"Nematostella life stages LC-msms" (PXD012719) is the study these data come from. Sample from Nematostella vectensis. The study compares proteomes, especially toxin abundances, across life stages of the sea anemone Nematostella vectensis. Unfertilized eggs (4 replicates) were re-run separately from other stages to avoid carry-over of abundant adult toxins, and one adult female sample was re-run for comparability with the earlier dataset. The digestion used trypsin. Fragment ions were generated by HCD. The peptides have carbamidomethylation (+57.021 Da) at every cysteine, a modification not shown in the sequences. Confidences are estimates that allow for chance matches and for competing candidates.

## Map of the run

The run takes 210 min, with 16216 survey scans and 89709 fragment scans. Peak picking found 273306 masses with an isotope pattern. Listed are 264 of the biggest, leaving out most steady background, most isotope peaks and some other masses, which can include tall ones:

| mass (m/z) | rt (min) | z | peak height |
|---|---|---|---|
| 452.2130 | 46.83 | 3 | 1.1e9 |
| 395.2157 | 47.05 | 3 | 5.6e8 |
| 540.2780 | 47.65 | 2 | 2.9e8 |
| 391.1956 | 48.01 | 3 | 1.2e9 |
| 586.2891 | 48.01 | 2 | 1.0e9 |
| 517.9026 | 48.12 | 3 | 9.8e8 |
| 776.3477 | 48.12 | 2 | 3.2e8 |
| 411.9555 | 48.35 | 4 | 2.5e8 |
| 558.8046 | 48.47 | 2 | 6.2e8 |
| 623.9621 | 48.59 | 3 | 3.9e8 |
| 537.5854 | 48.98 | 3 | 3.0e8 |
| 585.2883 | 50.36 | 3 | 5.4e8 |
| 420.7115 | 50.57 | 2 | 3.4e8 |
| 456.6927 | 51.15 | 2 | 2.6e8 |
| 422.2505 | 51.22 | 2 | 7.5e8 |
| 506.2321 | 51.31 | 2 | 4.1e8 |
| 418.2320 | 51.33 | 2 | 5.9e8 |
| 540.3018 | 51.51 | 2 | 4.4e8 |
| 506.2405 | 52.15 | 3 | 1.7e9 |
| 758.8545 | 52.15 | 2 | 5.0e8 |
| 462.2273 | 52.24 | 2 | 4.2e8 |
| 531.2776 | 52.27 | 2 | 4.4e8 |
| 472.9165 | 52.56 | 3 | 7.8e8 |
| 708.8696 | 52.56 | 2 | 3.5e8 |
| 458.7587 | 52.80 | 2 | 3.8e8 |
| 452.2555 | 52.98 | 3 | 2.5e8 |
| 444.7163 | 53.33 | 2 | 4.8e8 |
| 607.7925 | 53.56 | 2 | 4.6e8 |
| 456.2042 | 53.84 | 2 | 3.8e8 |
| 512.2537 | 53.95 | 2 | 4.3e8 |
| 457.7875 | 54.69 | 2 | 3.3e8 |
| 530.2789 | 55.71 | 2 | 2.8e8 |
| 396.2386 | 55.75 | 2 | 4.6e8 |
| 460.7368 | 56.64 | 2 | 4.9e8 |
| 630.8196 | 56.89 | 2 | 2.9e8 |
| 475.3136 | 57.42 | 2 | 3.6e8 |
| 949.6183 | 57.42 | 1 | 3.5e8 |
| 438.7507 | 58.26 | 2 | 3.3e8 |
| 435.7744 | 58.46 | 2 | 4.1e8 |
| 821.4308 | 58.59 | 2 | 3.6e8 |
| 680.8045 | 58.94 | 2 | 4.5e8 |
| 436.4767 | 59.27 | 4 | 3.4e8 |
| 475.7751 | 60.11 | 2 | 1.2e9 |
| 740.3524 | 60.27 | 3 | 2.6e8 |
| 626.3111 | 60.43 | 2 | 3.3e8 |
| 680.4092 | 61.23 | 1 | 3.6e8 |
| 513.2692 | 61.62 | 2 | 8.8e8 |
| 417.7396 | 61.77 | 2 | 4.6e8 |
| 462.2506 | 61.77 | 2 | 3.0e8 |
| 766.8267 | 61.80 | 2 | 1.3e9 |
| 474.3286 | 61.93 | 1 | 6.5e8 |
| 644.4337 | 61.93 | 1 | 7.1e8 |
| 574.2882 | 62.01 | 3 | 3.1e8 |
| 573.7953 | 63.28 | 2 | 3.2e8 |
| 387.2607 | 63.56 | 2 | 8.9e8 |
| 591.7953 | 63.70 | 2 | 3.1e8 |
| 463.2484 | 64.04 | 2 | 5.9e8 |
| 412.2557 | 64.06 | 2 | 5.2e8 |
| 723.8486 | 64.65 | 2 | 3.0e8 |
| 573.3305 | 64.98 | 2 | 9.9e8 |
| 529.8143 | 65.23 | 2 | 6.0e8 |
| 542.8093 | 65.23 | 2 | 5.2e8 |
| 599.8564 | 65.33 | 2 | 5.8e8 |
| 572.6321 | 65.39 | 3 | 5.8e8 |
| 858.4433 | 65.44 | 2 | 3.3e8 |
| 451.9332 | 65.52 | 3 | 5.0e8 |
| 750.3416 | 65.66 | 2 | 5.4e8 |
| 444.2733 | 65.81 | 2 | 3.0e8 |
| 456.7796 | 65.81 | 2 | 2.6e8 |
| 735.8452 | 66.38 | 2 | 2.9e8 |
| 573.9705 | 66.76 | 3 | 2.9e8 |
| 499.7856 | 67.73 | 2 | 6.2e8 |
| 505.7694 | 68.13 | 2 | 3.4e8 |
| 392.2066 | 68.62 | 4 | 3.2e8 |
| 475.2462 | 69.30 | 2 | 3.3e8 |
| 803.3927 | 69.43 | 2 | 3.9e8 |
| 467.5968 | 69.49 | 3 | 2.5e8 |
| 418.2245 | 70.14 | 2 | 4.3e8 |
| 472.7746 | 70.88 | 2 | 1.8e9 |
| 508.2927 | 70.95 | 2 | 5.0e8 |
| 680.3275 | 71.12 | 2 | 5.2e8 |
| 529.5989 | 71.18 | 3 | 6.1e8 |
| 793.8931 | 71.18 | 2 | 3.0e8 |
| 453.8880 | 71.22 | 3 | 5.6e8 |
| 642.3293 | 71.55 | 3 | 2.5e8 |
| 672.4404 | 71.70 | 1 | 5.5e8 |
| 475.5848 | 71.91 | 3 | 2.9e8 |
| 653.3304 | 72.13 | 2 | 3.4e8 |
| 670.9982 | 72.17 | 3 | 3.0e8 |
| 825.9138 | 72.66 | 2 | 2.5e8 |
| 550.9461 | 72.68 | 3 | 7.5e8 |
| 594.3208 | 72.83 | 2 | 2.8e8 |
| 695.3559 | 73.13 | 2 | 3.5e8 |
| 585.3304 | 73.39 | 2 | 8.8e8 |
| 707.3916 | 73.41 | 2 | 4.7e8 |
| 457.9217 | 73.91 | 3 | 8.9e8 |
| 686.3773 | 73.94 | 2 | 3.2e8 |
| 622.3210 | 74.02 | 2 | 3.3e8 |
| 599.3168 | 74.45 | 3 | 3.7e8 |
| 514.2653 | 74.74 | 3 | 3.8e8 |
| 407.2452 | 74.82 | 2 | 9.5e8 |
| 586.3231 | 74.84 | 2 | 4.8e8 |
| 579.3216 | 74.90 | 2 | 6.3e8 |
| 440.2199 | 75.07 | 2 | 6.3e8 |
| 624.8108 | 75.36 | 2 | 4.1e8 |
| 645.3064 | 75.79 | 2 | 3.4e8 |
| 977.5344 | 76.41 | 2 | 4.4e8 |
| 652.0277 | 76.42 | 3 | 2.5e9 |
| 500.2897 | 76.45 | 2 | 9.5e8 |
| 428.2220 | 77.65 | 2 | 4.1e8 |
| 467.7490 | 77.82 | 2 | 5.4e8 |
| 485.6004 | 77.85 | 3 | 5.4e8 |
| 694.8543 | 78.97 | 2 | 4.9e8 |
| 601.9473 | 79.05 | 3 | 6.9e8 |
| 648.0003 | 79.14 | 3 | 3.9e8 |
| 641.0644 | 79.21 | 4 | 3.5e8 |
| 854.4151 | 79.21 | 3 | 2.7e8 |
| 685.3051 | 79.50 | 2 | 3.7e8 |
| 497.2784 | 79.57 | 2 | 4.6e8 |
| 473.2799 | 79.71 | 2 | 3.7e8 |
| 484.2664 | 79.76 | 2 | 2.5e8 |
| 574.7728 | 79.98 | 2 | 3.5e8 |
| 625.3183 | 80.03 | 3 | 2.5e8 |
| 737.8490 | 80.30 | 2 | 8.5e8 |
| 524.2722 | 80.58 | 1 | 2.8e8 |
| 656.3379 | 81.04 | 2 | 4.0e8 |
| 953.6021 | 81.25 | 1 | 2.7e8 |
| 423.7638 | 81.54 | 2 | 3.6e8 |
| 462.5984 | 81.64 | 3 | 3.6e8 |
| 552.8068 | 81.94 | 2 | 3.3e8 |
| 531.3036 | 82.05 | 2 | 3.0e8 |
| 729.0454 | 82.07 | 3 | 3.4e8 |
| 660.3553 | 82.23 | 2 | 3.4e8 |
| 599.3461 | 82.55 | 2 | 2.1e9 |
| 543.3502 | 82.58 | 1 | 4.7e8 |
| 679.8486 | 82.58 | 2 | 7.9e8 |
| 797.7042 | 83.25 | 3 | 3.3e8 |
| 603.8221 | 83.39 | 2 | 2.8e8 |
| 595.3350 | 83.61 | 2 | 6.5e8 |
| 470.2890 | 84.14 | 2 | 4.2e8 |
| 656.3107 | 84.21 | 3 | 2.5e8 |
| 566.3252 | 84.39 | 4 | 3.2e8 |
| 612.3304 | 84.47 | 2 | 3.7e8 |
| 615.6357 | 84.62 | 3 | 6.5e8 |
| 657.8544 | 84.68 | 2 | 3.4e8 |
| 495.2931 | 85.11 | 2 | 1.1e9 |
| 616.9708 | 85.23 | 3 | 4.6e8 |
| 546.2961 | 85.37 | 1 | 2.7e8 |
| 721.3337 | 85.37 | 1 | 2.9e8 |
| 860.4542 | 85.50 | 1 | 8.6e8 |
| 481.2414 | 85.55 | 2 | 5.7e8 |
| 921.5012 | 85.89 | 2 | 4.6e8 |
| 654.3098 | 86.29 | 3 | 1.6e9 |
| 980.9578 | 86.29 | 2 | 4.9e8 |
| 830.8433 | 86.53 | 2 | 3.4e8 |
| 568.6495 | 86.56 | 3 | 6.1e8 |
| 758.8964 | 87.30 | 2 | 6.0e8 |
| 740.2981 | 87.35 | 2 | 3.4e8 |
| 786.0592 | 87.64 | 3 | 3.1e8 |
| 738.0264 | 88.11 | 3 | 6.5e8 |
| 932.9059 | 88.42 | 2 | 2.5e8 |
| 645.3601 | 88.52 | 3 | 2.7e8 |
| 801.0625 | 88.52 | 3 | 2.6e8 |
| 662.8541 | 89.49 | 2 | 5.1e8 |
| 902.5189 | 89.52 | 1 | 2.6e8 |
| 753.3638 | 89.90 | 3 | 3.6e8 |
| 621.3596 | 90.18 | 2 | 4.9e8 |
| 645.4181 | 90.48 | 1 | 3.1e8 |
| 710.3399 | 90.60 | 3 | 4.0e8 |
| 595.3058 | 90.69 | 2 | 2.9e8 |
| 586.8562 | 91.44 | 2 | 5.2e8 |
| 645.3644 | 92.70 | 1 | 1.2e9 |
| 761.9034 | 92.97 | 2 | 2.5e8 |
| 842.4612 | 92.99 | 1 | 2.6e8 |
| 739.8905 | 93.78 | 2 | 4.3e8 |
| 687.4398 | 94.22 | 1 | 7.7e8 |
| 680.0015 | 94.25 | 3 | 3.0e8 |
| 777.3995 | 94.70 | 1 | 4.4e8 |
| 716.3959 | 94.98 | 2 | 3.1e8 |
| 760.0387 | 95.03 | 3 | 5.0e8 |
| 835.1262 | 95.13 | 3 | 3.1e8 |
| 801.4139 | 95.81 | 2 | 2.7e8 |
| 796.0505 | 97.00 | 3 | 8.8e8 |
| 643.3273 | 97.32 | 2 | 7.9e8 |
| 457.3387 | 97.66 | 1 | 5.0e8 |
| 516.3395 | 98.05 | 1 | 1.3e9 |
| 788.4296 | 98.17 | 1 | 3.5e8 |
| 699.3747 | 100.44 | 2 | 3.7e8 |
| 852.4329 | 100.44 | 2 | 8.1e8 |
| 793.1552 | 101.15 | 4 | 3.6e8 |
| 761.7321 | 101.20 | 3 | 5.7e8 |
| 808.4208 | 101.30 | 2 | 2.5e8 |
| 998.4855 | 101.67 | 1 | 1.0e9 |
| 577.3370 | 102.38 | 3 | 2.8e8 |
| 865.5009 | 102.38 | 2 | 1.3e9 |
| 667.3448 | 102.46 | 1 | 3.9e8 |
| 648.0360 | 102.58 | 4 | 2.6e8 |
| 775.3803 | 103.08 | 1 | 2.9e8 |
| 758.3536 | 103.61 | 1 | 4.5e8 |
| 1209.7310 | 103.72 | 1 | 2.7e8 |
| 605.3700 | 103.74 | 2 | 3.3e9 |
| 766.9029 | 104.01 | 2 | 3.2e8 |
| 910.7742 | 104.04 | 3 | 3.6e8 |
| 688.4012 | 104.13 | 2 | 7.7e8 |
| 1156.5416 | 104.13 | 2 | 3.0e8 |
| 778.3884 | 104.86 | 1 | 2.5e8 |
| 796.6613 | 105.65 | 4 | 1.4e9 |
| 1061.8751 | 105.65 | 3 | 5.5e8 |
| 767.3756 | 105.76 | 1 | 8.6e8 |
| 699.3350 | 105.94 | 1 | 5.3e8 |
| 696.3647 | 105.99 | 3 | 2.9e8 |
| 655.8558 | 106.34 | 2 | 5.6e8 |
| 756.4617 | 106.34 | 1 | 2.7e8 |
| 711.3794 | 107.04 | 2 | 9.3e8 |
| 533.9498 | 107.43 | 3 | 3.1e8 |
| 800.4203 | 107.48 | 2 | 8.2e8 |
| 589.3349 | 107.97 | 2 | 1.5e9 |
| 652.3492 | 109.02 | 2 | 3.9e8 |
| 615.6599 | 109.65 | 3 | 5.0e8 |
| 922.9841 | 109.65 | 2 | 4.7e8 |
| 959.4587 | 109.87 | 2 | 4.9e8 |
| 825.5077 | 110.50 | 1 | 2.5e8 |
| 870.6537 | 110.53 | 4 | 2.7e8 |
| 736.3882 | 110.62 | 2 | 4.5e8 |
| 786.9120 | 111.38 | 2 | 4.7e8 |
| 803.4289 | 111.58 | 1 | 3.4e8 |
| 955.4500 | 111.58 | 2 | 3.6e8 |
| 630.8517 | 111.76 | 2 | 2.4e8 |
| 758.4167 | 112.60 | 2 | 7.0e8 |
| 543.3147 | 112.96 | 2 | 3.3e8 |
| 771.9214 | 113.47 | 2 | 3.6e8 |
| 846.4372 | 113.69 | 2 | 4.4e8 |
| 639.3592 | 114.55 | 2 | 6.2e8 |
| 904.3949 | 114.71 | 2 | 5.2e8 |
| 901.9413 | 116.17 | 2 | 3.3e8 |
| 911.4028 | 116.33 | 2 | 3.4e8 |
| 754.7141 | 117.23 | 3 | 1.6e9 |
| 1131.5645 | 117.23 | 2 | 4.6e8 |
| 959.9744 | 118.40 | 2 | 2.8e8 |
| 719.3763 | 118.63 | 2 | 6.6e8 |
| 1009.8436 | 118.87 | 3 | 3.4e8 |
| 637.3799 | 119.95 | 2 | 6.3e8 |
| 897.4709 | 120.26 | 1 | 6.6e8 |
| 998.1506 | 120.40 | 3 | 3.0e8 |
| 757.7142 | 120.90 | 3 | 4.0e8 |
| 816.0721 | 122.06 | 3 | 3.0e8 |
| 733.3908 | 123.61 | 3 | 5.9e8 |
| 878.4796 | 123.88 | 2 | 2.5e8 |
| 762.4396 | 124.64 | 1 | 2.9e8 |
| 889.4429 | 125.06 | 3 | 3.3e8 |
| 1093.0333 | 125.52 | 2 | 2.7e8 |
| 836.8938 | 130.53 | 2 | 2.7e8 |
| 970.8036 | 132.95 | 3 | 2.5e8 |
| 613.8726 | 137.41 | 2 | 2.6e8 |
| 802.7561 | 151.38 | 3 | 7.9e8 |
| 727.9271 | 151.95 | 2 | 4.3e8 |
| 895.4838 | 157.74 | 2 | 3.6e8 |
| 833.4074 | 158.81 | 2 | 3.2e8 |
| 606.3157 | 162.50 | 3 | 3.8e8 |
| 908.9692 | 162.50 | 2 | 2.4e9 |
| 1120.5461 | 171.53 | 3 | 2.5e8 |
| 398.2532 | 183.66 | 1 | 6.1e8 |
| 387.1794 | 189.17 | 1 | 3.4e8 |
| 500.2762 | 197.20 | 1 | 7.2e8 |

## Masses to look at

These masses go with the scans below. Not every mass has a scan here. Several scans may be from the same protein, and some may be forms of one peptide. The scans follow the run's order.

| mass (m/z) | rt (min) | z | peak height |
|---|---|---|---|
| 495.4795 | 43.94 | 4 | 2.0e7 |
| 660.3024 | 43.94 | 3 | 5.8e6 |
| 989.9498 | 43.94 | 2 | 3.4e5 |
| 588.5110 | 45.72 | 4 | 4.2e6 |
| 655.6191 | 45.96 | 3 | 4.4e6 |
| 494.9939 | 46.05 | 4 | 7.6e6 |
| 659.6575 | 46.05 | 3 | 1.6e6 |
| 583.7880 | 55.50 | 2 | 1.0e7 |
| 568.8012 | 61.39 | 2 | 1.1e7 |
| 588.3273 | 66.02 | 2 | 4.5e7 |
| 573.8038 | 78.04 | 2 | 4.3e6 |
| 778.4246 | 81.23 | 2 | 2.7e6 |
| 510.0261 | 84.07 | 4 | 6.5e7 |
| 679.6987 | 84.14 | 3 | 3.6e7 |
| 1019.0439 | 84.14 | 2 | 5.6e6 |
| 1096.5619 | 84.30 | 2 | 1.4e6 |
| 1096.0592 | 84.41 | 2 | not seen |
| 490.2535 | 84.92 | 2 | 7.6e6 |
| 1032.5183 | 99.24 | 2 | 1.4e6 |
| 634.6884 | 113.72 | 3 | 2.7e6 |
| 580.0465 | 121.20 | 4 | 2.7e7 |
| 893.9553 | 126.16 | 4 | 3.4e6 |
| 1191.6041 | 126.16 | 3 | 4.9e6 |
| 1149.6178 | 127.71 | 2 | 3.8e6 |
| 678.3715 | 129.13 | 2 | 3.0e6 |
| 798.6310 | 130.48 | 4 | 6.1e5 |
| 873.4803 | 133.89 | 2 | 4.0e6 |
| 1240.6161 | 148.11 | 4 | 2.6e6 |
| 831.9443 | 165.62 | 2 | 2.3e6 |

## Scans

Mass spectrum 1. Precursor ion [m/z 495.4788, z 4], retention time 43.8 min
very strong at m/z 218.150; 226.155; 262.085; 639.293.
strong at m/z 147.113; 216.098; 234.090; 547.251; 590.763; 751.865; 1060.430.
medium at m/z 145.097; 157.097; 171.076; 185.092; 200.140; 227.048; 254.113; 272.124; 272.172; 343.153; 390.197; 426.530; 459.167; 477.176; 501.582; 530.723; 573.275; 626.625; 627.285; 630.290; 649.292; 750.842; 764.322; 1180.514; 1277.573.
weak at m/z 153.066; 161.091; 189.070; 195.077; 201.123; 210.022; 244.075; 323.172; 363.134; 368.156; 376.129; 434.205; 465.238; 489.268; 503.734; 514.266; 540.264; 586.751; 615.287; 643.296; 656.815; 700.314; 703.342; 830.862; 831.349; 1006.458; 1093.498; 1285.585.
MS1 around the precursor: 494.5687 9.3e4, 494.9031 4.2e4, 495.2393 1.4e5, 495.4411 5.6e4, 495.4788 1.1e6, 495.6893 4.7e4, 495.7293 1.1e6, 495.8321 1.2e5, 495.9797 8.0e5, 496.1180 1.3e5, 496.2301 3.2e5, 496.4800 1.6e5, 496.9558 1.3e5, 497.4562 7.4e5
Annotated peaks: y1+ (147.113); y2+ (218.150); y4+ (390.197); y5+ (489.268); y6+ (649.292); y7+ (764.322); y10+ (1006.458); y10++ (503.734); y11+ (1093.498); y11++ (547.251); y12+ (1180.514); y12++ (590.763); y13+ (1277.573); y13++ (639.293); y13+++ (426.530); y14++ (703.342); y15++ (751.865); y15+++ (501.582); y17+++ (573.275); y18+++ (626.625); b2+ (262.085); b3+ (363.134); b4+ (477.176); y2-H2O+ (200.140); y2-NH3+ (201.123); y13-H2O++ (630.290); b2-H2O+ (244.075); b4-H2O+ (459.167); b6-NH3++ (343.153); a2+ (234.090); internal-VG (157.097); internal-PS (185.092); internal-TN (216.098); internal-PK (226.155); internal-PSS-H2O (254.113); internal-PSS (272.124); internal-CTN (376.129)
Sequence: TCTNPKPSSGGKDCVGDAK - 99%

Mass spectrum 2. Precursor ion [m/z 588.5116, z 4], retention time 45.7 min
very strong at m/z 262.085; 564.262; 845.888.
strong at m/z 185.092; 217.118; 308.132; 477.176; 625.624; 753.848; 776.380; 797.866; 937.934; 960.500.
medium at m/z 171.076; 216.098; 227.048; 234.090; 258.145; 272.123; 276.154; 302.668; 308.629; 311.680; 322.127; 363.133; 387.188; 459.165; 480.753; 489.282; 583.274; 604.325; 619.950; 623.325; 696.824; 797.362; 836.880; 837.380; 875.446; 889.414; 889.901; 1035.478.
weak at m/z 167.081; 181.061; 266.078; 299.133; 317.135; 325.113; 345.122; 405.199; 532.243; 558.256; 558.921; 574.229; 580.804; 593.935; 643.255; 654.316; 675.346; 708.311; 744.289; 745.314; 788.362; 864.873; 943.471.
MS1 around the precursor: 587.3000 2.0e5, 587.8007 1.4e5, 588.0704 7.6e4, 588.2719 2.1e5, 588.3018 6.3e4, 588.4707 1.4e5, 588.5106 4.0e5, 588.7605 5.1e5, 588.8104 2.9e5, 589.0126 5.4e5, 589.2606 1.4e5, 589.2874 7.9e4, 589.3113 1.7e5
Annotated peaks: y2+ (276.154); y3+ (405.199); y5+ (604.325); y5++ (302.668); y7+ (776.380); y8+ (875.446); y9+ (1035.478); y13++ (696.824); y14++ (753.848); y15++ (797.362); y16++ (845.888); y16+++ (564.262); y18++ (937.934); y18+++ (625.624); b2+ (262.085); b3+ (363.133); b4+ (477.176); b5+ (574.229); y2-H2O+ (258.145); y3-H2O+ (387.188); y15-H2O++ (788.362); y16-H2O++ (836.880); y16-NH3++ (837.380); b3-H2O+ (345.122); b4-H2O+ (459.165); b6-H2O+ (643.255); a2+ (234.090); internal-PS-H2O (167.081); internal-PS (185.092); internal-TN (216.098); internal-SPS (272.123); internal-NPS (299.133); y15++ M+1 (797.866)
Sequence: TCTNPSPSNGGKDCVGDAKEEK - 99%

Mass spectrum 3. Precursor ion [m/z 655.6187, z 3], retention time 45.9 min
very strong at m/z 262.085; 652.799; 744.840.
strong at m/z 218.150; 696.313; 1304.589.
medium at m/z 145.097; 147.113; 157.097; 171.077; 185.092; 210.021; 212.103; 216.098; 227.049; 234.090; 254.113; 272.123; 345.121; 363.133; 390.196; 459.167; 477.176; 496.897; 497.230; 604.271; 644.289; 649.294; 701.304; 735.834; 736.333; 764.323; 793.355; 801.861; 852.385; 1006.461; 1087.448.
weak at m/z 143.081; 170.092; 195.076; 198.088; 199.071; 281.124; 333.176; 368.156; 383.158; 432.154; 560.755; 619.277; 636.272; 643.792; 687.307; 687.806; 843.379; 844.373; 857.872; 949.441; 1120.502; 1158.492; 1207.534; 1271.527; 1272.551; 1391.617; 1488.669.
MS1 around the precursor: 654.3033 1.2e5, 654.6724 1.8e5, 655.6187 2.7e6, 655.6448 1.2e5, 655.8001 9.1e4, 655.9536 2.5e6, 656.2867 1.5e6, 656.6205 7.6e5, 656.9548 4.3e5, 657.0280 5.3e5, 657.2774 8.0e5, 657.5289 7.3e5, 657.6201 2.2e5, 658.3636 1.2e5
Relative to scan 2, this peptide measures about 386.18 Da lighter. The peaks in common include scan 2's b2+, b3+ and b4+. Shifted by that mass, divided by the ion's charge: that scan's y7+ to 390.196 (y4+ here), y9+ to 649.294 (y6+ here), y14++ to 560.755 (y11++ here), y15++ to 604.271 (y12++ here), y16++ to 652.799 (y13++ here).
Annotated peaks: y1+ (147.113); y2+ (218.150); y3+ (333.176); y4+ (390.196); y6+ (649.294); y7+ (764.323); y9+ (949.441); y10+ (1006.461); y11+ (1120.502); y11++ (560.755); y12+ (1207.534); y12++ (604.271); y13+ (1304.589); y13++ (652.799); y14+ (1391.617); y14++ (696.313); y15+ (1488.669); y15++ (744.840); y16++ (801.861); y17++ (852.385); b2+ (262.085); b3+ (363.133); b4+ (477.176); y13-H2O++ (643.792); y13-NH3++ (644.289); y14-H2O++ (687.307); y14-NH3++ (687.806); y15-H2O++ (735.834); y15-NH3++ (736.333); y16-NH3++ (793.355); y17-H2O++ (843.379); b3-H2O+ (345.121); b4-H2O+ (459.167); a2+ (234.090); internal-VG (157.097); internal-PS (185.092); internal-TN-H2O (198.088); internal-NP (212.103); internal-TN (216.098); internal-SPS-H2O (254.113); internal-SPS (272.123); internal-DCVG (432.154)
Sequence: TCTNPSPSNGGKDCVGDAK - 99%

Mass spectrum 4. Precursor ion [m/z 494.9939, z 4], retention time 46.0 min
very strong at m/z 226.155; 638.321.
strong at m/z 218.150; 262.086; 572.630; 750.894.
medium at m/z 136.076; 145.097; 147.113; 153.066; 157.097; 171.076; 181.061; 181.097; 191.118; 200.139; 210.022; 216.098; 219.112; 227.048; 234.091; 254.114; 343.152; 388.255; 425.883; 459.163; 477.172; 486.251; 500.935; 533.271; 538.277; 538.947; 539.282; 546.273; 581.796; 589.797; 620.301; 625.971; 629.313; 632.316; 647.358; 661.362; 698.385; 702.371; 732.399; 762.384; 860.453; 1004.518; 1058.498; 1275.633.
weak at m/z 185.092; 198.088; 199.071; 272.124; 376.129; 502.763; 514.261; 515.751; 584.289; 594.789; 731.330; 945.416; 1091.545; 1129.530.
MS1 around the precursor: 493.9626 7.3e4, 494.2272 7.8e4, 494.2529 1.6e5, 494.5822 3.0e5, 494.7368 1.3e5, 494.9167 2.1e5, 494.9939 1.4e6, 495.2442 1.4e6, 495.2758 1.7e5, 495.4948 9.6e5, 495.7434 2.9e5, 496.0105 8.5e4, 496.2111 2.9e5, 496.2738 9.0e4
Annotated peaks: y1+ (147.113); y2+ (218.150); y4+ (388.255); y6+ (647.358); y7+ (762.384); y10+ (1004.518); y10++ (502.763); y11+ (1091.545); y11++ (546.273); y12++ (589.797); y13+ (1275.633); y13++ (638.321); y13+++ (425.883); y14++ (702.371); y15++ (750.894); y15+++ (500.935); y16+++ (538.947); y17+++ (572.630); y18+++ (625.971); b2+ (262.086); b4+ (477.172); y2-H2O+ (200.139); y13-H2O++ (629.313); b4-H2O+ (459.163); b6-NH3++ (343.152); a2+ (234.091); internal-VG (157.097); internal-PS (185.092); internal-TN-H2O (198.088); internal-TN (216.098); internal-PK (226.155); internal-PSS-H2O (254.114); internal-PSS (272.124); internal-CTN (376.129); internal-PSSGGK (514.261); y16+++ M+1 (539.282)
Sequence: TCTNPKPSSGGKDCVGIAK - 99%

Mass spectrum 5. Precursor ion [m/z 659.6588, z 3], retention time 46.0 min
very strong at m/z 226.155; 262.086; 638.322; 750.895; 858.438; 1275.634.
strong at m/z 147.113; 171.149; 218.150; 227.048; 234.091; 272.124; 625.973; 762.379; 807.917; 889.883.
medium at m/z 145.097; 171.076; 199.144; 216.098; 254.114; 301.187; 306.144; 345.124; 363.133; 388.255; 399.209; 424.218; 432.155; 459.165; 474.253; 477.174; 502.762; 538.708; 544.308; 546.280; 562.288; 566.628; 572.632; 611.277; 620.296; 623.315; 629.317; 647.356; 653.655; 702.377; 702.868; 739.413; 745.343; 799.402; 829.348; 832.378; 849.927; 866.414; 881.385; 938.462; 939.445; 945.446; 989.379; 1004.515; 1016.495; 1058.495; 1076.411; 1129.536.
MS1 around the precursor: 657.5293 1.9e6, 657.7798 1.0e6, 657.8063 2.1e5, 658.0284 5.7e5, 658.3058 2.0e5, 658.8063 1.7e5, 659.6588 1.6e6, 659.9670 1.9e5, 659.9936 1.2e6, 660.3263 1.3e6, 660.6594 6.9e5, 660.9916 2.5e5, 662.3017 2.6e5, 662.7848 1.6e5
Same neutral mass as scan 4, at another charge and at about the same time. Recurring here: scan 4's y10+, y10++, y11++, y13+, y13++, y15++, y17+++ and y18+++.
Annotated peaks: y1+ (147.113); y2+ (218.150); y4+ (388.255); y6+ (647.356); y7+ (762.379); y9++ (474.253); y10+ (1004.515); y10++ (502.762); y11++ (546.280); y13+ (1275.634); y13++ (638.322); y15++ (750.895); y16++ (807.917); y17++ (858.438); y17+++ (572.632); y18++ (938.462); y18+++ (625.973); b2+ (262.086); b3+ (363.133); b4+ (477.174); y13-H2O++ (629.317); y16-NH3++ (799.402); y17-NH3++ (849.927); b3-H2O+ (345.124); b4-H2O+ (459.165); a2+ (234.091); p-H2O+++ (653.655); internal-TN (216.098); internal-PK (226.155); internal-PSS-H2O (254.114); internal-PSS (272.124); internal-DCVG (432.155)
Sequence: TCTNPKPSSGGKDCVGIAK - 99%

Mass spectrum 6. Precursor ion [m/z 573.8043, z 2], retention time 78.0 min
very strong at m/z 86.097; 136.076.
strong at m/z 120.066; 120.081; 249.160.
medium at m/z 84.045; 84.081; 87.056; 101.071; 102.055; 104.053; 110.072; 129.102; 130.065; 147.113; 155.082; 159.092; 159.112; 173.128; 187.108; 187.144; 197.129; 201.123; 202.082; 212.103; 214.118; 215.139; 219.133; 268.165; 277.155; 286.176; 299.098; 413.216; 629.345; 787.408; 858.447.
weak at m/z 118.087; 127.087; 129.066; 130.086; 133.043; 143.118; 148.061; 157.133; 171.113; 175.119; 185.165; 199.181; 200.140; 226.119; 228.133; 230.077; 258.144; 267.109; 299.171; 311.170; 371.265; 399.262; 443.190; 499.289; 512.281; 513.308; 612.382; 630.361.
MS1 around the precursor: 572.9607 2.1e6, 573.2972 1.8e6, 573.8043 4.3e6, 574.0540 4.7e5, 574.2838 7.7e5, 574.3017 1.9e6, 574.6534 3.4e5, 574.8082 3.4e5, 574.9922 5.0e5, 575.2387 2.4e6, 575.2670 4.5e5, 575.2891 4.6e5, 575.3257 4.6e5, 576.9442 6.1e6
Annotated peaks: no ion series assigned
Sequence: unassigned

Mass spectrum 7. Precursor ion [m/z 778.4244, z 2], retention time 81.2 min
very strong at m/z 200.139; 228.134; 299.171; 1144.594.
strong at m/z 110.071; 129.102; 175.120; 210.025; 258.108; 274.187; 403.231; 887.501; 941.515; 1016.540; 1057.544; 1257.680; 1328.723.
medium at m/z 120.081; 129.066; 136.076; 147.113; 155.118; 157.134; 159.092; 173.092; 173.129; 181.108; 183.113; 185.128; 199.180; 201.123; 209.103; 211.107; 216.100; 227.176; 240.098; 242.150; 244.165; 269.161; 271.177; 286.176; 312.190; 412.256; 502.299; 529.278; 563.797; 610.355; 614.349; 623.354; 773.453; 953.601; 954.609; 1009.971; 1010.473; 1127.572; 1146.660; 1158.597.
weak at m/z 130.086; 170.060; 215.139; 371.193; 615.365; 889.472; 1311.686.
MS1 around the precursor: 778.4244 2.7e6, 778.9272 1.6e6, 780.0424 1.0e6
Annotated peaks: y1+ (175.120); y2+ (274.187); y3+ (403.231); y4+ (502.299); y7+ (773.453); y8+ (887.501); y9+ (1016.540); y10+ (1144.594); y11+ (1257.680); y12+ (1328.723); b2+ (228.134); b3+ (299.171); b4+ (412.256); y10-NH3+ (1127.572); y10-H2O++ (563.797); y12-NH3+ (1311.686); b2-NH3+ (211.107); a2+ (200.139); a3+ (271.177); internal-IA-CO (157.134); internal-IA (185.128); internal-TL (215.139); internal-QE-H2O (240.098); internal-IQ (242.150); internal-QE (258.108); internal-IQE (371.193)
Sequence: NIAIQENGTLVEVR - 99%

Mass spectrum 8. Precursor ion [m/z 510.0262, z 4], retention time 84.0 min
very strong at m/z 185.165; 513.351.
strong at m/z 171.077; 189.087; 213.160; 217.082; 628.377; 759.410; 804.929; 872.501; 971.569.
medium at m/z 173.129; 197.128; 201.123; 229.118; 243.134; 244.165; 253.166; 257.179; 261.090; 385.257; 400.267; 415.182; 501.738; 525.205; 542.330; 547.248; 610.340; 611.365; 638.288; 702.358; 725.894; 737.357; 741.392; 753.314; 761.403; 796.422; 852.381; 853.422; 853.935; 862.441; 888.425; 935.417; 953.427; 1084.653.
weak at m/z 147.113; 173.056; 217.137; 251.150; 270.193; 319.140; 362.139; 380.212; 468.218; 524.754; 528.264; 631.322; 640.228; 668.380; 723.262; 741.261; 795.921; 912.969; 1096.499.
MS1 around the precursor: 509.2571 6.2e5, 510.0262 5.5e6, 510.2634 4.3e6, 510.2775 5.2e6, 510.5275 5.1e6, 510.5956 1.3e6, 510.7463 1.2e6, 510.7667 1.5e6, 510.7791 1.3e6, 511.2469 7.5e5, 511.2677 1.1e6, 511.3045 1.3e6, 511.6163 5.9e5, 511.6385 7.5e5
Annotated peaks: y1+ (147.113); y2+ (244.165); y3+ (400.267); y4+ (513.351); y4++ (257.179); y5+ (628.377); y6+ (759.410); y6++ (380.212); y7+ (872.501); y8+ (971.569); y9+ (1084.653); y10++ (611.365); y11++ (668.380); y12++ (725.894); y14++ (804.929); y15++ (862.441); y16++ (912.969); b2+ (213.160); b9+ (953.427); y14-H2O++ (795.921); y14-NH3++ (796.422); y15-NH3++ (853.935); b9-H2O+ (935.417); b9-H2O++ (468.218); b10-H2O++ (524.754); b12-NH3++ (631.322); a2+ (185.165); internal-DG (173.056); internal-VT-CO (173.129); internal-TD-CO (189.087); internal-VT (201.123); internal-TD (217.082); internal-DL (229.118); internal-HL (251.150); internal-LR (270.193)
Sequence: LVTDGTDNHLVLMDLRPK - 99%

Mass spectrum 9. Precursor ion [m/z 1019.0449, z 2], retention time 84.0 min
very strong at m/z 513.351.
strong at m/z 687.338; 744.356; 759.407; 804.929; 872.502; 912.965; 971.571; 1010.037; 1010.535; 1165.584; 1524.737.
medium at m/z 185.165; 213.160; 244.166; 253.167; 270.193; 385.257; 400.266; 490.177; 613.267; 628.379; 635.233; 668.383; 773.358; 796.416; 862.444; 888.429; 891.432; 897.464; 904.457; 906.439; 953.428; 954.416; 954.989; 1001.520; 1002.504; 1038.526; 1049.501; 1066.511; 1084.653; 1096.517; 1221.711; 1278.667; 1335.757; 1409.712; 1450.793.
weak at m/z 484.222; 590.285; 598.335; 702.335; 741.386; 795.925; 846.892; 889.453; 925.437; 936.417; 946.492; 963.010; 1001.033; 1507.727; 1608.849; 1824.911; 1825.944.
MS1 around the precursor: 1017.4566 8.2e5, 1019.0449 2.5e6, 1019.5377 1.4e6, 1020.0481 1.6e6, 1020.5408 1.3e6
The same neutral mass as scan 8, at another charge and at about the same time. Recurring here: scan 8's y5+, y7+, y8+, y9+, y11++, y14++, y15++ and y16++.
Annotated peaks: y2+ (244.166); y3+ (400.266); y4+ (513.351); y5+ (628.379); y7+ (872.502); y8+ (971.571); y9+ (1084.653); y10+ (1221.711); y11+ (1335.757); y11++ (668.383); y12+ (1450.793); y14+ (1608.849); y14++ (804.929); y15++ (862.444); y16+ (1824.911); y16++ (912.965); b2+ (213.160); b7+ (702.335); b9+ (953.428); b10+ (1066.511); b11+ (1165.584); b12+ (1278.667); b13+ (1409.712); b14+ (1524.737); b16++ (897.464); y14-H2O++ (795.925); y14-NH3++ (796.416); y16-NH3++ (904.457); a2+ (185.165); a9+ (925.437); a10+ (1038.526); p-H2O++ (1010.037); p-NH3++ (1010.535); internal-LR (270.193)
Sequence: LVTDGTDNHLVLMDLRPK - 99%

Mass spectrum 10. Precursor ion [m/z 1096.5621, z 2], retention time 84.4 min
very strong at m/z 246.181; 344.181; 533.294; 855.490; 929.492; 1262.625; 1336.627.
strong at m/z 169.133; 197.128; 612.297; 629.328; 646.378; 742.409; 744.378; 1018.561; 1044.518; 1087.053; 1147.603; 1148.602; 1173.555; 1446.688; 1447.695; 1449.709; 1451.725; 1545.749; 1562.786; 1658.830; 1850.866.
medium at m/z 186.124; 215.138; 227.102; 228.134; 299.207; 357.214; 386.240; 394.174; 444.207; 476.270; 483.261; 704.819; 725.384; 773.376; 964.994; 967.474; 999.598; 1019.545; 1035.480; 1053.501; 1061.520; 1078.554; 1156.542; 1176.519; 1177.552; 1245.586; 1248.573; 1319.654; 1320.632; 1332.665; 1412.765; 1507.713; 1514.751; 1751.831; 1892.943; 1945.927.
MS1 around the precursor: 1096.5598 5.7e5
Annotated peaks: y2+ (246.181); y4+ (476.270); y5+ (533.294); y6+ (646.378); y9+ (929.492); y10+ (1044.518); y11+ (1173.555); y12+ (1336.627); y13+ (1449.709); y14+ (1562.786); b2+ (186.124); b3+ (299.207); b4+ (386.240); b6+ (629.328); b7+ (742.409); b8+ (855.490); b9+ (1018.561); b10+ (1147.603); b11+ (1262.625); b12+ (1319.654); b14+ (1545.749); b14++ (773.376); b15+ (1658.830); b18+ (1945.927); y3-H2O+ (357.214); y11-NH3+ (1156.542); b5-NH3+ (483.261); b6-NH3+ (612.297); b7-NH3+ (725.384); b11-NH3+ (1245.586); p-H2O++ (1087.053); internal-PE (227.102); internal-ISNE (444.207); b10+ M+1 (1148.602)
Sequence: KGISNELLYEDGPEIGTEVK via the M+1 peak - 99%

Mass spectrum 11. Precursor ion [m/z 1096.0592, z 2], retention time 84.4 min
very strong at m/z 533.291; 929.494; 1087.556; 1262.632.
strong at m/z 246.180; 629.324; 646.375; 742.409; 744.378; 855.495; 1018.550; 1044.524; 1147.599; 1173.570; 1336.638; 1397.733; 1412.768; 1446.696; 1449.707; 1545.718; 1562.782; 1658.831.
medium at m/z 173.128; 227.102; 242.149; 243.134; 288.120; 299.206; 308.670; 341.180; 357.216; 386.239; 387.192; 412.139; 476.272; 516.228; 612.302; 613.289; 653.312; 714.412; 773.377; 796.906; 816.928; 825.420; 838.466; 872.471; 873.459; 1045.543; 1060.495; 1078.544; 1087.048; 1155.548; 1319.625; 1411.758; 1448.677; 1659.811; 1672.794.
Annotated peaks: y2+ (246.180); y4+ (476.272); y5+ (533.291); y6+ (646.375); y8+ (872.471); y9+ (929.494); y10+ (1044.524); y11+ (1173.570); y12+ (1336.638); y13+ (1449.707); y14+ (1562.782); b3+ (299.206); b4+ (386.239); b6+ (629.324); b7+ (742.409); b8+ (855.495); b9+ (1018.550); b10+ (1147.599); b11+ (1262.632); b12+ (1319.625); b14+ (1545.718); b14++ (773.377); b15+ (1658.831); y3-H2O+ (357.216); y11-H2O+ (1155.548); b6-NH3+ (612.302); b8-NH3+ (838.466); a7+ (714.412); p-H2O++ (1087.048); p-NH3++ (1087.556); internal-PE (227.102); internal-EL (243.134); internal-GTE (288.120)
Sequence: KGISNELLYEDGPEIGTEVK - 99%

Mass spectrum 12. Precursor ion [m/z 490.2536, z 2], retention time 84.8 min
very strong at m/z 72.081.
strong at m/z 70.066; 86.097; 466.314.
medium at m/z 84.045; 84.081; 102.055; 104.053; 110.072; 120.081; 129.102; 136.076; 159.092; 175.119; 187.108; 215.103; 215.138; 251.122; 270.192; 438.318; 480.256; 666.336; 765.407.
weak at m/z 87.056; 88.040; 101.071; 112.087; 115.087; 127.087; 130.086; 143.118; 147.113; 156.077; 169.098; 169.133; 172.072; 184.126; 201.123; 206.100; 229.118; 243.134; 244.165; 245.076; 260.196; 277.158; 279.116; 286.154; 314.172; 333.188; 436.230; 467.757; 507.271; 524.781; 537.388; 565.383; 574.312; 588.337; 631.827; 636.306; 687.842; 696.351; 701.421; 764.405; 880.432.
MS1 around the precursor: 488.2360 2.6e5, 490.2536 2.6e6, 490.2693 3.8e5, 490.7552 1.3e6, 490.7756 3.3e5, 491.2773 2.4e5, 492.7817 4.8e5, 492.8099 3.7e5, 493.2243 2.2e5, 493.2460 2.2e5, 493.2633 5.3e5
Annotated peaks: y1+ (175.119); y3+ (333.188); y4+ (480.256); y5+ (666.336); y6+ (765.407); y7+ (880.432); b2+ (215.103); b3+ (314.172); a2+ (187.108); imm(V) (72.081); imm(D) (88.040); imm(R-NH3) (112.087); imm(F) (120.081); imm(W) (159.092)
Sequence: VDVWFASR - 99%
Probably co-isolated: RLPVVEDVNGIKEAFNR (4+), giving b2+ (270.192); y3+ (436.230); b4+ (466.314); y4+ (507.271); b5+ (565.383); y5+ (636.306); y6+ (764.405)

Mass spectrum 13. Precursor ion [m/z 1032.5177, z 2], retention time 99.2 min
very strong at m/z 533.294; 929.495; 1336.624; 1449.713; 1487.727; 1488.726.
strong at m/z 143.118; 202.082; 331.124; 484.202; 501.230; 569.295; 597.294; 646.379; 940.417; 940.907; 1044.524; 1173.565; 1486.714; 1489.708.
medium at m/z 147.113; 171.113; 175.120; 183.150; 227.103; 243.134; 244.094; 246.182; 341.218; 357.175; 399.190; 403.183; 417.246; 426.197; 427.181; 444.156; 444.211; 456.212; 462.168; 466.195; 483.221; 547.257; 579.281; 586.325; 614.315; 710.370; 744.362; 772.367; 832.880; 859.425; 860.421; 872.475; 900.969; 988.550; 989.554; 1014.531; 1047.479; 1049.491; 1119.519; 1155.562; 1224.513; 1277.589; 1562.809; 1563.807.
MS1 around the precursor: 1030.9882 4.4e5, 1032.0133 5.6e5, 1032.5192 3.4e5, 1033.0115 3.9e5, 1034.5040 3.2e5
Annotated peaks: y1+ (147.113); y2+ (246.182); y5+ (533.294); y6+ (646.379); y8+ (872.475); y9+ (929.495); y10+ (1044.524); y11+ (1173.565); y12+ (1336.624); y13+ (1449.713); y14+ (1562.809); b2+ (171.113); b5+ (501.230); b6+ (614.315); y11-H2O+ (1155.562); b5-H2O+ (483.221); b5-NH3+ (484.202); b6-NH3+ (597.294); b7-NH3+ (710.370); a2+ (143.118); internal-SN (202.082); internal-PE (227.103); internal-EL (243.134); internal-NE (244.094); internal-SNE (331.124); internal-NEL (357.175); internal-ISNE (444.211); y14+ M+1 (1563.807)
Sequence: GISNELLYEDGPEIGTEVK via the M+1 peak - 99%

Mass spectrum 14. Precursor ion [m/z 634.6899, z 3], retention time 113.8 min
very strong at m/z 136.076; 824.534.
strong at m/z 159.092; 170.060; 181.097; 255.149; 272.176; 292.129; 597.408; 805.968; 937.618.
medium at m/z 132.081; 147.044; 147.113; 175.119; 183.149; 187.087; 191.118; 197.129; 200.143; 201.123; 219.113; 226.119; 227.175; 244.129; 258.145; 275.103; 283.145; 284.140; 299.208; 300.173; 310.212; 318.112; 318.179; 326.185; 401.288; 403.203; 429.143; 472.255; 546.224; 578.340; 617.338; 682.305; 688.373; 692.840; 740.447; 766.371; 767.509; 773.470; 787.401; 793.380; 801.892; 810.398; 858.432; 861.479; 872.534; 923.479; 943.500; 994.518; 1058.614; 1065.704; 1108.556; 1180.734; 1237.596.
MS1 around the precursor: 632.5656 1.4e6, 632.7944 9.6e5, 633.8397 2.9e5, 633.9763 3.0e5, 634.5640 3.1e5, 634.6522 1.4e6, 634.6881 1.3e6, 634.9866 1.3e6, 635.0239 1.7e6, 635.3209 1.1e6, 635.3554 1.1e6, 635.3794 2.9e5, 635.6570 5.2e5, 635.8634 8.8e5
Annotated peaks: y1+ (175.119); y3+ (401.288); y5+ (597.408); y5++ (299.208); y7+ (767.509); y8+ (824.534); y9+ (937.618); y10+ (1065.704); y11+ (1180.734); y14++ (740.447); y15++ (805.968); b2+ (292.129); y16-NH3++ (861.479); b2-NH3+ (275.103); internal-PV (197.129); internal-LL (227.175); internal-DK (244.129); internal-LPV (310.212); internal-MAD (318.112); imm(Y) (136.076)
Sequence: YQMADIDKIGGLPVLLR - 99%

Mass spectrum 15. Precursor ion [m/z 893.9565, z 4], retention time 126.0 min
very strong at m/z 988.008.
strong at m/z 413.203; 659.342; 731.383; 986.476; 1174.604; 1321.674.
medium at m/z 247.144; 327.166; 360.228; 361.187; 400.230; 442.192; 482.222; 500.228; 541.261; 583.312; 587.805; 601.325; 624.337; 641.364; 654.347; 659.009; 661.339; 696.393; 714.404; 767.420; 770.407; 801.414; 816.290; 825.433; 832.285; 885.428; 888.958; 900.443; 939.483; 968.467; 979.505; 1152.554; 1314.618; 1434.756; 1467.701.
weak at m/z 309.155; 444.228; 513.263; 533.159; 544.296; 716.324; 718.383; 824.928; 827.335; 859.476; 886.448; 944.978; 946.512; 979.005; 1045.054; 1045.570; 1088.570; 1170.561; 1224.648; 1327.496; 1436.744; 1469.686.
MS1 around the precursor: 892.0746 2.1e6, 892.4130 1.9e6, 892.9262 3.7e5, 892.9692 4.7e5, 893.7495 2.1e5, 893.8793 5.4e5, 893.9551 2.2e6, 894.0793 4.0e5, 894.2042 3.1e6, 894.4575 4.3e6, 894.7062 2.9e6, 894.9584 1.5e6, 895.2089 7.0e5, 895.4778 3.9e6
Annotated peaks: y4+ (400.230); y7+ (731.383); y8+ (859.476); y9+ (946.512); y11+ (1174.604); y11++ (587.805); y12+ (1321.674); y12++ (661.339); y13+ (1434.756); y14++ (767.420); y15++ (824.928); y16++ (888.958); y17++ (939.483); y18++ (988.008); y18+++ (659.009); b6+ (641.364); b7+ (770.407); b8+ (885.428); b9+ (986.476); b11+ (1170.561); y6-NH3++ (309.155); y18-H2O++ (979.005); b6-NH3+ (624.337); b9-H2O+ (968.467); b11-H2O+ (1152.554); b14-H2O+ (1467.701); internal-PTQ (327.166); internal-VIF (360.228); internal-PSLD (413.203); internal-PTQD (442.192); internal-PMSK (444.228); internal-PTQDV (541.261); internal-PTQDVI (654.347); y18+++ M+1 (659.342); y15++ M+1 (825.433); y18-H2O++ M+1 (979.505)
Sequence: TLAQNLEDTPSLDSIPTQDVIFPMSKPFSPAGR - 99%

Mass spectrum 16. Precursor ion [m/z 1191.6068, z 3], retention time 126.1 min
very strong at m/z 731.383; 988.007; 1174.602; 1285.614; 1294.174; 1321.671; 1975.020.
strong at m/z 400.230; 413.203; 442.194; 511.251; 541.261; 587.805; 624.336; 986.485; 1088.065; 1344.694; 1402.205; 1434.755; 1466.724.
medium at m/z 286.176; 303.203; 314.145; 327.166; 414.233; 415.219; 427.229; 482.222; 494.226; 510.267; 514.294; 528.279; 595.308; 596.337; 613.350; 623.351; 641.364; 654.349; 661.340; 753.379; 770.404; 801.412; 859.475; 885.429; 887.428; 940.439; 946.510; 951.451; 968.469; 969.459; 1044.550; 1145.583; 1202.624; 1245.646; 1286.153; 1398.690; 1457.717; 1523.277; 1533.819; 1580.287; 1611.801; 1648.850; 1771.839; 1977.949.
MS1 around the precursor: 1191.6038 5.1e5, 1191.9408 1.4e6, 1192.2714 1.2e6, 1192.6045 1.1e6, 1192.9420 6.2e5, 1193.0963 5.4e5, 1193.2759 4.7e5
Same neutral mass as scan 15, at another charge and at about the same time. Recurring here: that scan's y8+, y9+, y11+, y11++, y12+, y12++, y13+ and y18++.
Annotated peaks: y4+ (400.230); y7+ (731.383); y8+ (859.475); y9+ (946.510); y11+ (1174.602); y11++ (587.805); y12+ (1321.671); y12++ (661.340); y13+ (1434.755); y14+ (1533.819); y15+ (1648.850); y18+ (1975.020); y18++ (988.007); y19++ (1044.550); y20++ (1088.065); y21++ (1145.583); y23++ (1245.646); y24++ (1294.174); y25++ (1344.694); y26++ (1402.205); y27++ (1466.724); y28++ (1523.277); y29++ (1580.287); b3+ (286.176); b4+ (414.233); b5+ (528.279); b6+ (641.364); b7+ (770.404); b8+ (885.429); b9+ (986.485); y27-H2O++ (1457.717); b5-H2O+ (510.267); b5-NH3+ (511.251); b6-H2O+ (623.351); b6-NH3+ (624.336); b7-NH3+ (753.379); b9-H2O+ (968.469); b9-NH3+ (969.459); internal-AQN (314.145); internal-PTQ (327.166); internal-PSLD (413.203); internal-LAQN (427.229); internal-PTQD (442.194); internal-PTQDV (541.261); internal-PTQDVI (654.349)
Sequence: TLAQNLEDTPSLDSIPTQDVIFPMSKPFSPAGR - 99%

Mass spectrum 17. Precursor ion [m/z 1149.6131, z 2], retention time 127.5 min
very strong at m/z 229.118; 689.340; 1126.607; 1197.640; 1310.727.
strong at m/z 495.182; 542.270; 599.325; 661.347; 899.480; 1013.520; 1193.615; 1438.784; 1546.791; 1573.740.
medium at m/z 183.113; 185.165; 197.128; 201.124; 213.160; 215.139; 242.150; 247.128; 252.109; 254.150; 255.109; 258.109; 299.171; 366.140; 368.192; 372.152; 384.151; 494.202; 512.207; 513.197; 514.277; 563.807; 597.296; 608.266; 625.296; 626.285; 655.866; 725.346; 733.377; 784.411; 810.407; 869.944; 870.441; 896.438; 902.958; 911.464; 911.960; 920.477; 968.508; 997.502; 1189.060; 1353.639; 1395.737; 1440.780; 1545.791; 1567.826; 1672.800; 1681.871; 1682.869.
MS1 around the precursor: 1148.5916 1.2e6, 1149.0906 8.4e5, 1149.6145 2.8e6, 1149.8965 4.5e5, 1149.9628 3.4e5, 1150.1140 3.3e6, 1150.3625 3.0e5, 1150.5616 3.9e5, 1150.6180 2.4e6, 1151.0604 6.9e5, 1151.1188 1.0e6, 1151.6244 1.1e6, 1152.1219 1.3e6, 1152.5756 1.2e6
Annotated peaks: y2+ (247.128); b5+ (542.270); b6+ (689.340); b8+ (899.480); b9+ (1013.520); b10+ (1126.607); b10++ (563.807); b11+ (1197.640); b11++ (599.325); b12+ (1310.727); b12++ (655.866); b13+ (1438.784); b14+ (1567.826); b14++ (784.411); b15+ (1681.871); b16++ (869.944); b17++ (920.477); y2-H2O+ (229.118); b17-H2O++ (911.464); b17-NH3++ (911.960); b18-NH3++ (968.508); a5+ (514.277); a6+ (661.347); internal-LV-CO (185.165); internal-TL-H2O (197.128); internal-LV (213.160); internal-TL (215.139); internal-IQ (242.150); internal-QE (258.109); internal-NIA (299.171); internal-QEN (372.152); b16++ M+1 (870.441); b15+ M+1 (1682.869)
Sequence: AVYAHFPINIAIQENGTLVEV - 99%

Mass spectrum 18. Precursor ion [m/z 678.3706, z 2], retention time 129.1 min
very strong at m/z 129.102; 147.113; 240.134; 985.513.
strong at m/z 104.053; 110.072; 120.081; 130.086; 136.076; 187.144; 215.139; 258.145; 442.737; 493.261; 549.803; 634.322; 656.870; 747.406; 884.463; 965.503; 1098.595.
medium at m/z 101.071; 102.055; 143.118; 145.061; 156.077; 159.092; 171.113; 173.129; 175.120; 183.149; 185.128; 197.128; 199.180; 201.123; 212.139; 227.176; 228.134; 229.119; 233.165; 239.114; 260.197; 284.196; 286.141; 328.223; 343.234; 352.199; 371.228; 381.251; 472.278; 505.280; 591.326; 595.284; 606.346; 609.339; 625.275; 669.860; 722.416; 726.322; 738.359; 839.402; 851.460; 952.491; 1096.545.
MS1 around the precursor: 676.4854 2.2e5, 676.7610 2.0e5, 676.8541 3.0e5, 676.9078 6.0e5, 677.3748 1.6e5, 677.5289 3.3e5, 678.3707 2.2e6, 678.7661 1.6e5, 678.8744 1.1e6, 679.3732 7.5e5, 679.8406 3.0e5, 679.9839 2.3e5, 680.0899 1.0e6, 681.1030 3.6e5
Annotated peaks: y1+ (147.113); y2+ (260.197); y4+ (505.280); y5+ (634.322); y6+ (747.406); y7+ (884.463); y7++ (442.737); y8+ (985.513); y8++ (493.261); y9+ (1098.595); y9++ (549.803); y10++ (606.346); b1+ (145.061); b2+ (258.145); b3+ (371.228); b4+ (472.278); b5+ (609.339); b6+ (722.416); b7+ (851.460); b8+ (965.503); b9+ (1096.545); y1-H2O+ (129.102); y1-NH3+ (130.086); b2-H2O+ (240.134); b5-H2O+ (591.326); a3+ (343.234); p-NH3++ (669.860); internal-IT-CO (187.144); internal-IT-H2O (197.128); internal-II-CO (199.180); internal-IT (215.139); internal-II (227.176); internal-TH (239.114); internal-IIT (328.223); internal-ITH (352.199); imm(E) (102.055); imm(M) (104.053); imm(H) (110.072)
Sequence: (+43.01)-TIITHIENMIK - 90%

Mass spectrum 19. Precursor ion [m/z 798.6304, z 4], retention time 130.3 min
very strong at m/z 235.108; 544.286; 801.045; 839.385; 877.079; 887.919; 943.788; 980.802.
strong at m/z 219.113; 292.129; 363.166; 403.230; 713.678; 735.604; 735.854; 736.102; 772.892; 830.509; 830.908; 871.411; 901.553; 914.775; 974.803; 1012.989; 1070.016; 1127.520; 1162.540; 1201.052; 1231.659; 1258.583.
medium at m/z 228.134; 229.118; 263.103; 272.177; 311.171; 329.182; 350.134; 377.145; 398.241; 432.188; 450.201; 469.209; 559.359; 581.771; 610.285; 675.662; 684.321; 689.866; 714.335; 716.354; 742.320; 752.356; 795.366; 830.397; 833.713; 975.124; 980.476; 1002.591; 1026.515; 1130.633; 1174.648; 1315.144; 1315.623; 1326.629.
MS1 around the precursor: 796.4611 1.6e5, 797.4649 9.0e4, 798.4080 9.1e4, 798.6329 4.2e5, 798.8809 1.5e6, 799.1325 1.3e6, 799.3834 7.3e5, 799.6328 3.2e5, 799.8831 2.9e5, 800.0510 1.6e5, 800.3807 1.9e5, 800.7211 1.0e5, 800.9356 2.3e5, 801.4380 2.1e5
Annotated peaks: y3+ (403.230); y8++ (544.286); y11++ (716.354); y12++ (772.892); y13++ (830.397); y14++ (887.919); y16++ (1012.989); y16+++ (675.662); y17++ (1070.016); y17+++ (713.678); y18++ (1127.520); y19++ (1201.052); y19+++ (801.045); y20++ (1258.583); y20+++ (839.385); y21+++ (877.079); y22+++ (914.775); y23+++ (943.788); b2+ (235.108); b3+ (363.166); b4+ (450.201); b4-H2O+ (432.188); internal-LN (228.134); internal-ID (229.118); internal-DF (263.103); internal-YQ (292.129); internal-QSL-H2O (311.171); internal-QSL (329.182); internal-FDN (377.145)
Sequence: AYQSLIDFDNHLDDITQDWLNRDIDR - 99%

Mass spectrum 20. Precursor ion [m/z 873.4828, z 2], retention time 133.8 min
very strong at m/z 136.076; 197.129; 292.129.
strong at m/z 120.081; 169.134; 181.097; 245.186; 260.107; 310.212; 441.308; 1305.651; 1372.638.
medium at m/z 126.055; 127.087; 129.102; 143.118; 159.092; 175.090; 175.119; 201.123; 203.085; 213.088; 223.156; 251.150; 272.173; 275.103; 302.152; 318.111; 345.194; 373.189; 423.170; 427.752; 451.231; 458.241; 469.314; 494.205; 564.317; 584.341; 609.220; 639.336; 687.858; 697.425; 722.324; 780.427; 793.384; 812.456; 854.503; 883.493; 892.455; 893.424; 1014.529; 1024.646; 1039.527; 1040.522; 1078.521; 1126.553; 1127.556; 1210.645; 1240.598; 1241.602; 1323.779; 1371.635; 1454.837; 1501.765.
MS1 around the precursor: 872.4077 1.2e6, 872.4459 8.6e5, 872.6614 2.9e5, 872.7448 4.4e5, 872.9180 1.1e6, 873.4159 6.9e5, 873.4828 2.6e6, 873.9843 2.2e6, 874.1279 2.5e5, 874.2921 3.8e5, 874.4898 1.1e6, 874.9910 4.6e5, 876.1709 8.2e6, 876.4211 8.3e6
Relative to scan 14, the neutral mass is about 156.10 Da lighter. The peaks in common include that scan's b2+. Shifted by that mass: that scan's y3+ to 245.186 (y2+ here), y5+ to 441.308 (y4+ here), y11+ to 1024.646 (y10+ here).
Annotated peaks: y2+ (245.186); y4+ (441.308); y10+ (1024.646); y13+ (1323.779); y14+ (1454.837); b2+ (292.129); b3+ (423.170); b4+ (494.205); b6+ (722.324); b9+ (1078.521); b12+ (1305.651); b14+ (1501.765); b2-NH3+ (275.103); internal-LPV (310.212); internal-MAD (318.111); imm(Y) (136.076)
Sequence: YQMADIDKIGGLPVLL - 80%

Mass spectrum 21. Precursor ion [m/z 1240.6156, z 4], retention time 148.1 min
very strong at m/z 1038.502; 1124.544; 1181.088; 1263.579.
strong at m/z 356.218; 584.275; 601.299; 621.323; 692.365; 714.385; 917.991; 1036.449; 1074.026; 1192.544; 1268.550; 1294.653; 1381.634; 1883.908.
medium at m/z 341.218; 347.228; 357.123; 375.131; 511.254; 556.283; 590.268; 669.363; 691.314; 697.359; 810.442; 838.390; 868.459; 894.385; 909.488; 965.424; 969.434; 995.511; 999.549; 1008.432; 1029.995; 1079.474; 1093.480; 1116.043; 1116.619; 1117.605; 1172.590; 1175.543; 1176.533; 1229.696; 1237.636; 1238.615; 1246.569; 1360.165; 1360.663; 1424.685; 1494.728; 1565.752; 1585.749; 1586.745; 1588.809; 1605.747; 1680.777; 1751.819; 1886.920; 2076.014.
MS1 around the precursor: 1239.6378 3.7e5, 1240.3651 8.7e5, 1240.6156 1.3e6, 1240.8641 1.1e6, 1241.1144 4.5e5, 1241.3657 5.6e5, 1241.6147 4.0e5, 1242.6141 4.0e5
Annotated peaks: no ion series assigned
Sequence: none found

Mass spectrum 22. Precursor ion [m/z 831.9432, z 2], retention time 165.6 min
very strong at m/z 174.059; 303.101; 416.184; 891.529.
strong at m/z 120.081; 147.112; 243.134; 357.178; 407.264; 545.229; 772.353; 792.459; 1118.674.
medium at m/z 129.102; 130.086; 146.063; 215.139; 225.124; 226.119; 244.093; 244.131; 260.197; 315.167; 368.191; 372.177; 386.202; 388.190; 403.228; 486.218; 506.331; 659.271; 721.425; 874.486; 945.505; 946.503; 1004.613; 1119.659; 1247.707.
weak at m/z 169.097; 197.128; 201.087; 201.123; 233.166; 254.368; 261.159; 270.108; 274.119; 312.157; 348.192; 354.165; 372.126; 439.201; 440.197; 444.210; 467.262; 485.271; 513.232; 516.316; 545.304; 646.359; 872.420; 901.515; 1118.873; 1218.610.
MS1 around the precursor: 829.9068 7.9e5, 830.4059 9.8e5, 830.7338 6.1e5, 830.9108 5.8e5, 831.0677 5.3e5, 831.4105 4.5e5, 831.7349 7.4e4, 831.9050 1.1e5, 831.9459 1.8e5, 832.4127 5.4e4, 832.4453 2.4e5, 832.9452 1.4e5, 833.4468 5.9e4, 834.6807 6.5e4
Annotated peaks: y1+ (147.112); y2+ (260.197); y3+ (407.264); y4+ (506.331); y6+ (721.425); y7+ (792.459); y8+ (891.529); y9+ (1004.613); y11+ (1247.707); b1+ (174.059); b2+ (303.101); b3+ (416.184); b4+ (545.229); b5+ (659.271); b6+ (772.353); y1-H2O+ (129.102); y1-NH3+ (130.086); a1+ (146.063); a3+ (388.190); internal-TV (201.123); internal-EL-CO (215.139); internal-EL-H2O (225.124); internal-FI-CO (233.166); internal-EL (243.134); internal-EN (244.093); internal-FI (261.159); internal-NTV (315.167); internal-TVF (348.192); internal-ELE-H2O (354.165); internal-LEN (357.178); internal-ELE (372.177); internal-VANT (386.202); internal-ELEN (486.218); imm(F) (120.081)
Sequence: (+42.01)-MELENIVANTVFIK - 99%

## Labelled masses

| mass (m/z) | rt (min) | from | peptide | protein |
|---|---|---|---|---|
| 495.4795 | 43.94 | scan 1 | TCTNPKPSSGGKDCVGDAK | Uncharacterized protein (A7SBG9) |
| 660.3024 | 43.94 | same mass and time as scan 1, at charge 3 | TCTNPKPSSGGKDCVGDAK | Uncharacterized protein (A7SBG9) |
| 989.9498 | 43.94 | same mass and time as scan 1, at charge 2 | TCTNPKPSSGGKDCVGDAK | Uncharacterized protein (A7SBG9) |
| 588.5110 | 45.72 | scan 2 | TCTNPSPSNGGKDCVGDAKEEK | Uncharacterized protein (A7SBG9) |
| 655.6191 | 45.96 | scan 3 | TCTNPSPSNGGKDCVGDAK | Uncharacterized protein (A7SBG9) |
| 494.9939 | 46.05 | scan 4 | TCTNPKPSSGGKDCVGIAK | a variant or close relative of Uncharacterized protein (A7SBG9) |
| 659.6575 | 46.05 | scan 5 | TCTNPKPSSGGKDCVGIAK | a variant or close relative of Uncharacterized protein (A7SBG9) |
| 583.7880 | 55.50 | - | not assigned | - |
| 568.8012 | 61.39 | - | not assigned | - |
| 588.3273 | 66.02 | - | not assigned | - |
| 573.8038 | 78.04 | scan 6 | not assigned | - |
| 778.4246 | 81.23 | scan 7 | NIAIQENGTLVEVR | Large ribosomal subunit protein uL6 (A7S3C2) |
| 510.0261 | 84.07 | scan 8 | LVTDGTDNHLVLMDLRPK | Serine hydroxymethyltransferase (A7SS63) |
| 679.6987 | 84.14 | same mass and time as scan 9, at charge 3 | LVTDGTDNHLVLMDLRPK | Serine hydroxymethyltransferase (A7SS63) |
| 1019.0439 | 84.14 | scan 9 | LVTDGTDNHLVLMDLRPK | Serine hydroxymethyltransferase (A7SS63) |
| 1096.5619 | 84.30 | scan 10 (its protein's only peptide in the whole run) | KGISNELLYEDGPEIGTEVK via the M+1 peak | Uncharacterized protein (A7RS57) (rests on one peptide) |
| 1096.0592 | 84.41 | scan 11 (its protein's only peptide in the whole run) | KGISNELLYEDGPEIGTEVK | Uncharacterized protein (A7RS57) (rests on one peptide) |
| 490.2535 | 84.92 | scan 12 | VDVWFASR | Large ribosomal subunit protein uL6 (A7S3C2) |
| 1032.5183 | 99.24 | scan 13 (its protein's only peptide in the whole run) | GISNELLYEDGPEIGTEVK via the M+1 peak | Uncharacterized protein (A7RS57) (rests on one peptide) |
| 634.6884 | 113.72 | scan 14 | YQMADIDKIGGLPVLLR | dihydroxy-acid dehydratase (A7RMM9) |
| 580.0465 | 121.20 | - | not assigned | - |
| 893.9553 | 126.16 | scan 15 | TLAQNLEDTPSLDSIPTQDVIFPMSKPFSPAGR | dihydroxy-acid dehydratase (A7RMM9) |
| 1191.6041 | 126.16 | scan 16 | TLAQNLEDTPSLDSIPTQDVIFPMSKPFSPAGR | dihydroxy-acid dehydratase (A7RMM9) |
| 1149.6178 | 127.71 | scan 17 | AVYAHFPINIAIQENGTLVEV | Large ribosomal subunit protein uL6 (A7S3C2) |
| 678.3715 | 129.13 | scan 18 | (+43.01)-TIITHIENMIK | Large ribosomal subunit protein uL6 (A7S3C2) |
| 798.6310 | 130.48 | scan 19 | AYQSLIDFDNHLDDITQDWLNRDIDR | MPN domain-containing protein (A7RMN9) |
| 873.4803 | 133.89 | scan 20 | YQMADIDKIGGLPVLL (uncertain) | dihydroxy-acid dehydratase (A7RMM9), if the peptide is right |
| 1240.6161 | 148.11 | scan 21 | not assigned | - |
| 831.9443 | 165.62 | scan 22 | (+42.01)-MELENIVANTVFIK | G protein-coupled receptor kinase (A7RLB8) |

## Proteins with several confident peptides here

- Scans 1, 2, 3, 4 and 5: 4 peptides of Uncharacterized protein (NEMVEDRAFT_v1g112221, A7SBG9) or of its close relatives.
- Scans 7, 12, 17 and 18: 4 peptides of Large ribosomal subunit protein uL6 (NEMVEDRAFT_v1g242566, A7S3C2). These scans cover residues 55-62, 70-80 and 92-113 of its 189 residues.
- Scans 10, 11 and 13: 2 peptides of Uncharacterized protein (NEMVEDRAFT_v1g240326, A7RS57). These scans cover residues 48-67 of its 238 residues.
- Scans 14, 15 and 16: 2 peptides of dihydroxy-acid dehydratase (NEMVEDRAFT_v1g239399, A7RMM9). These scans cover residues 311-327 and 346-378 of its 557 residues. Scan 20 may belong here too.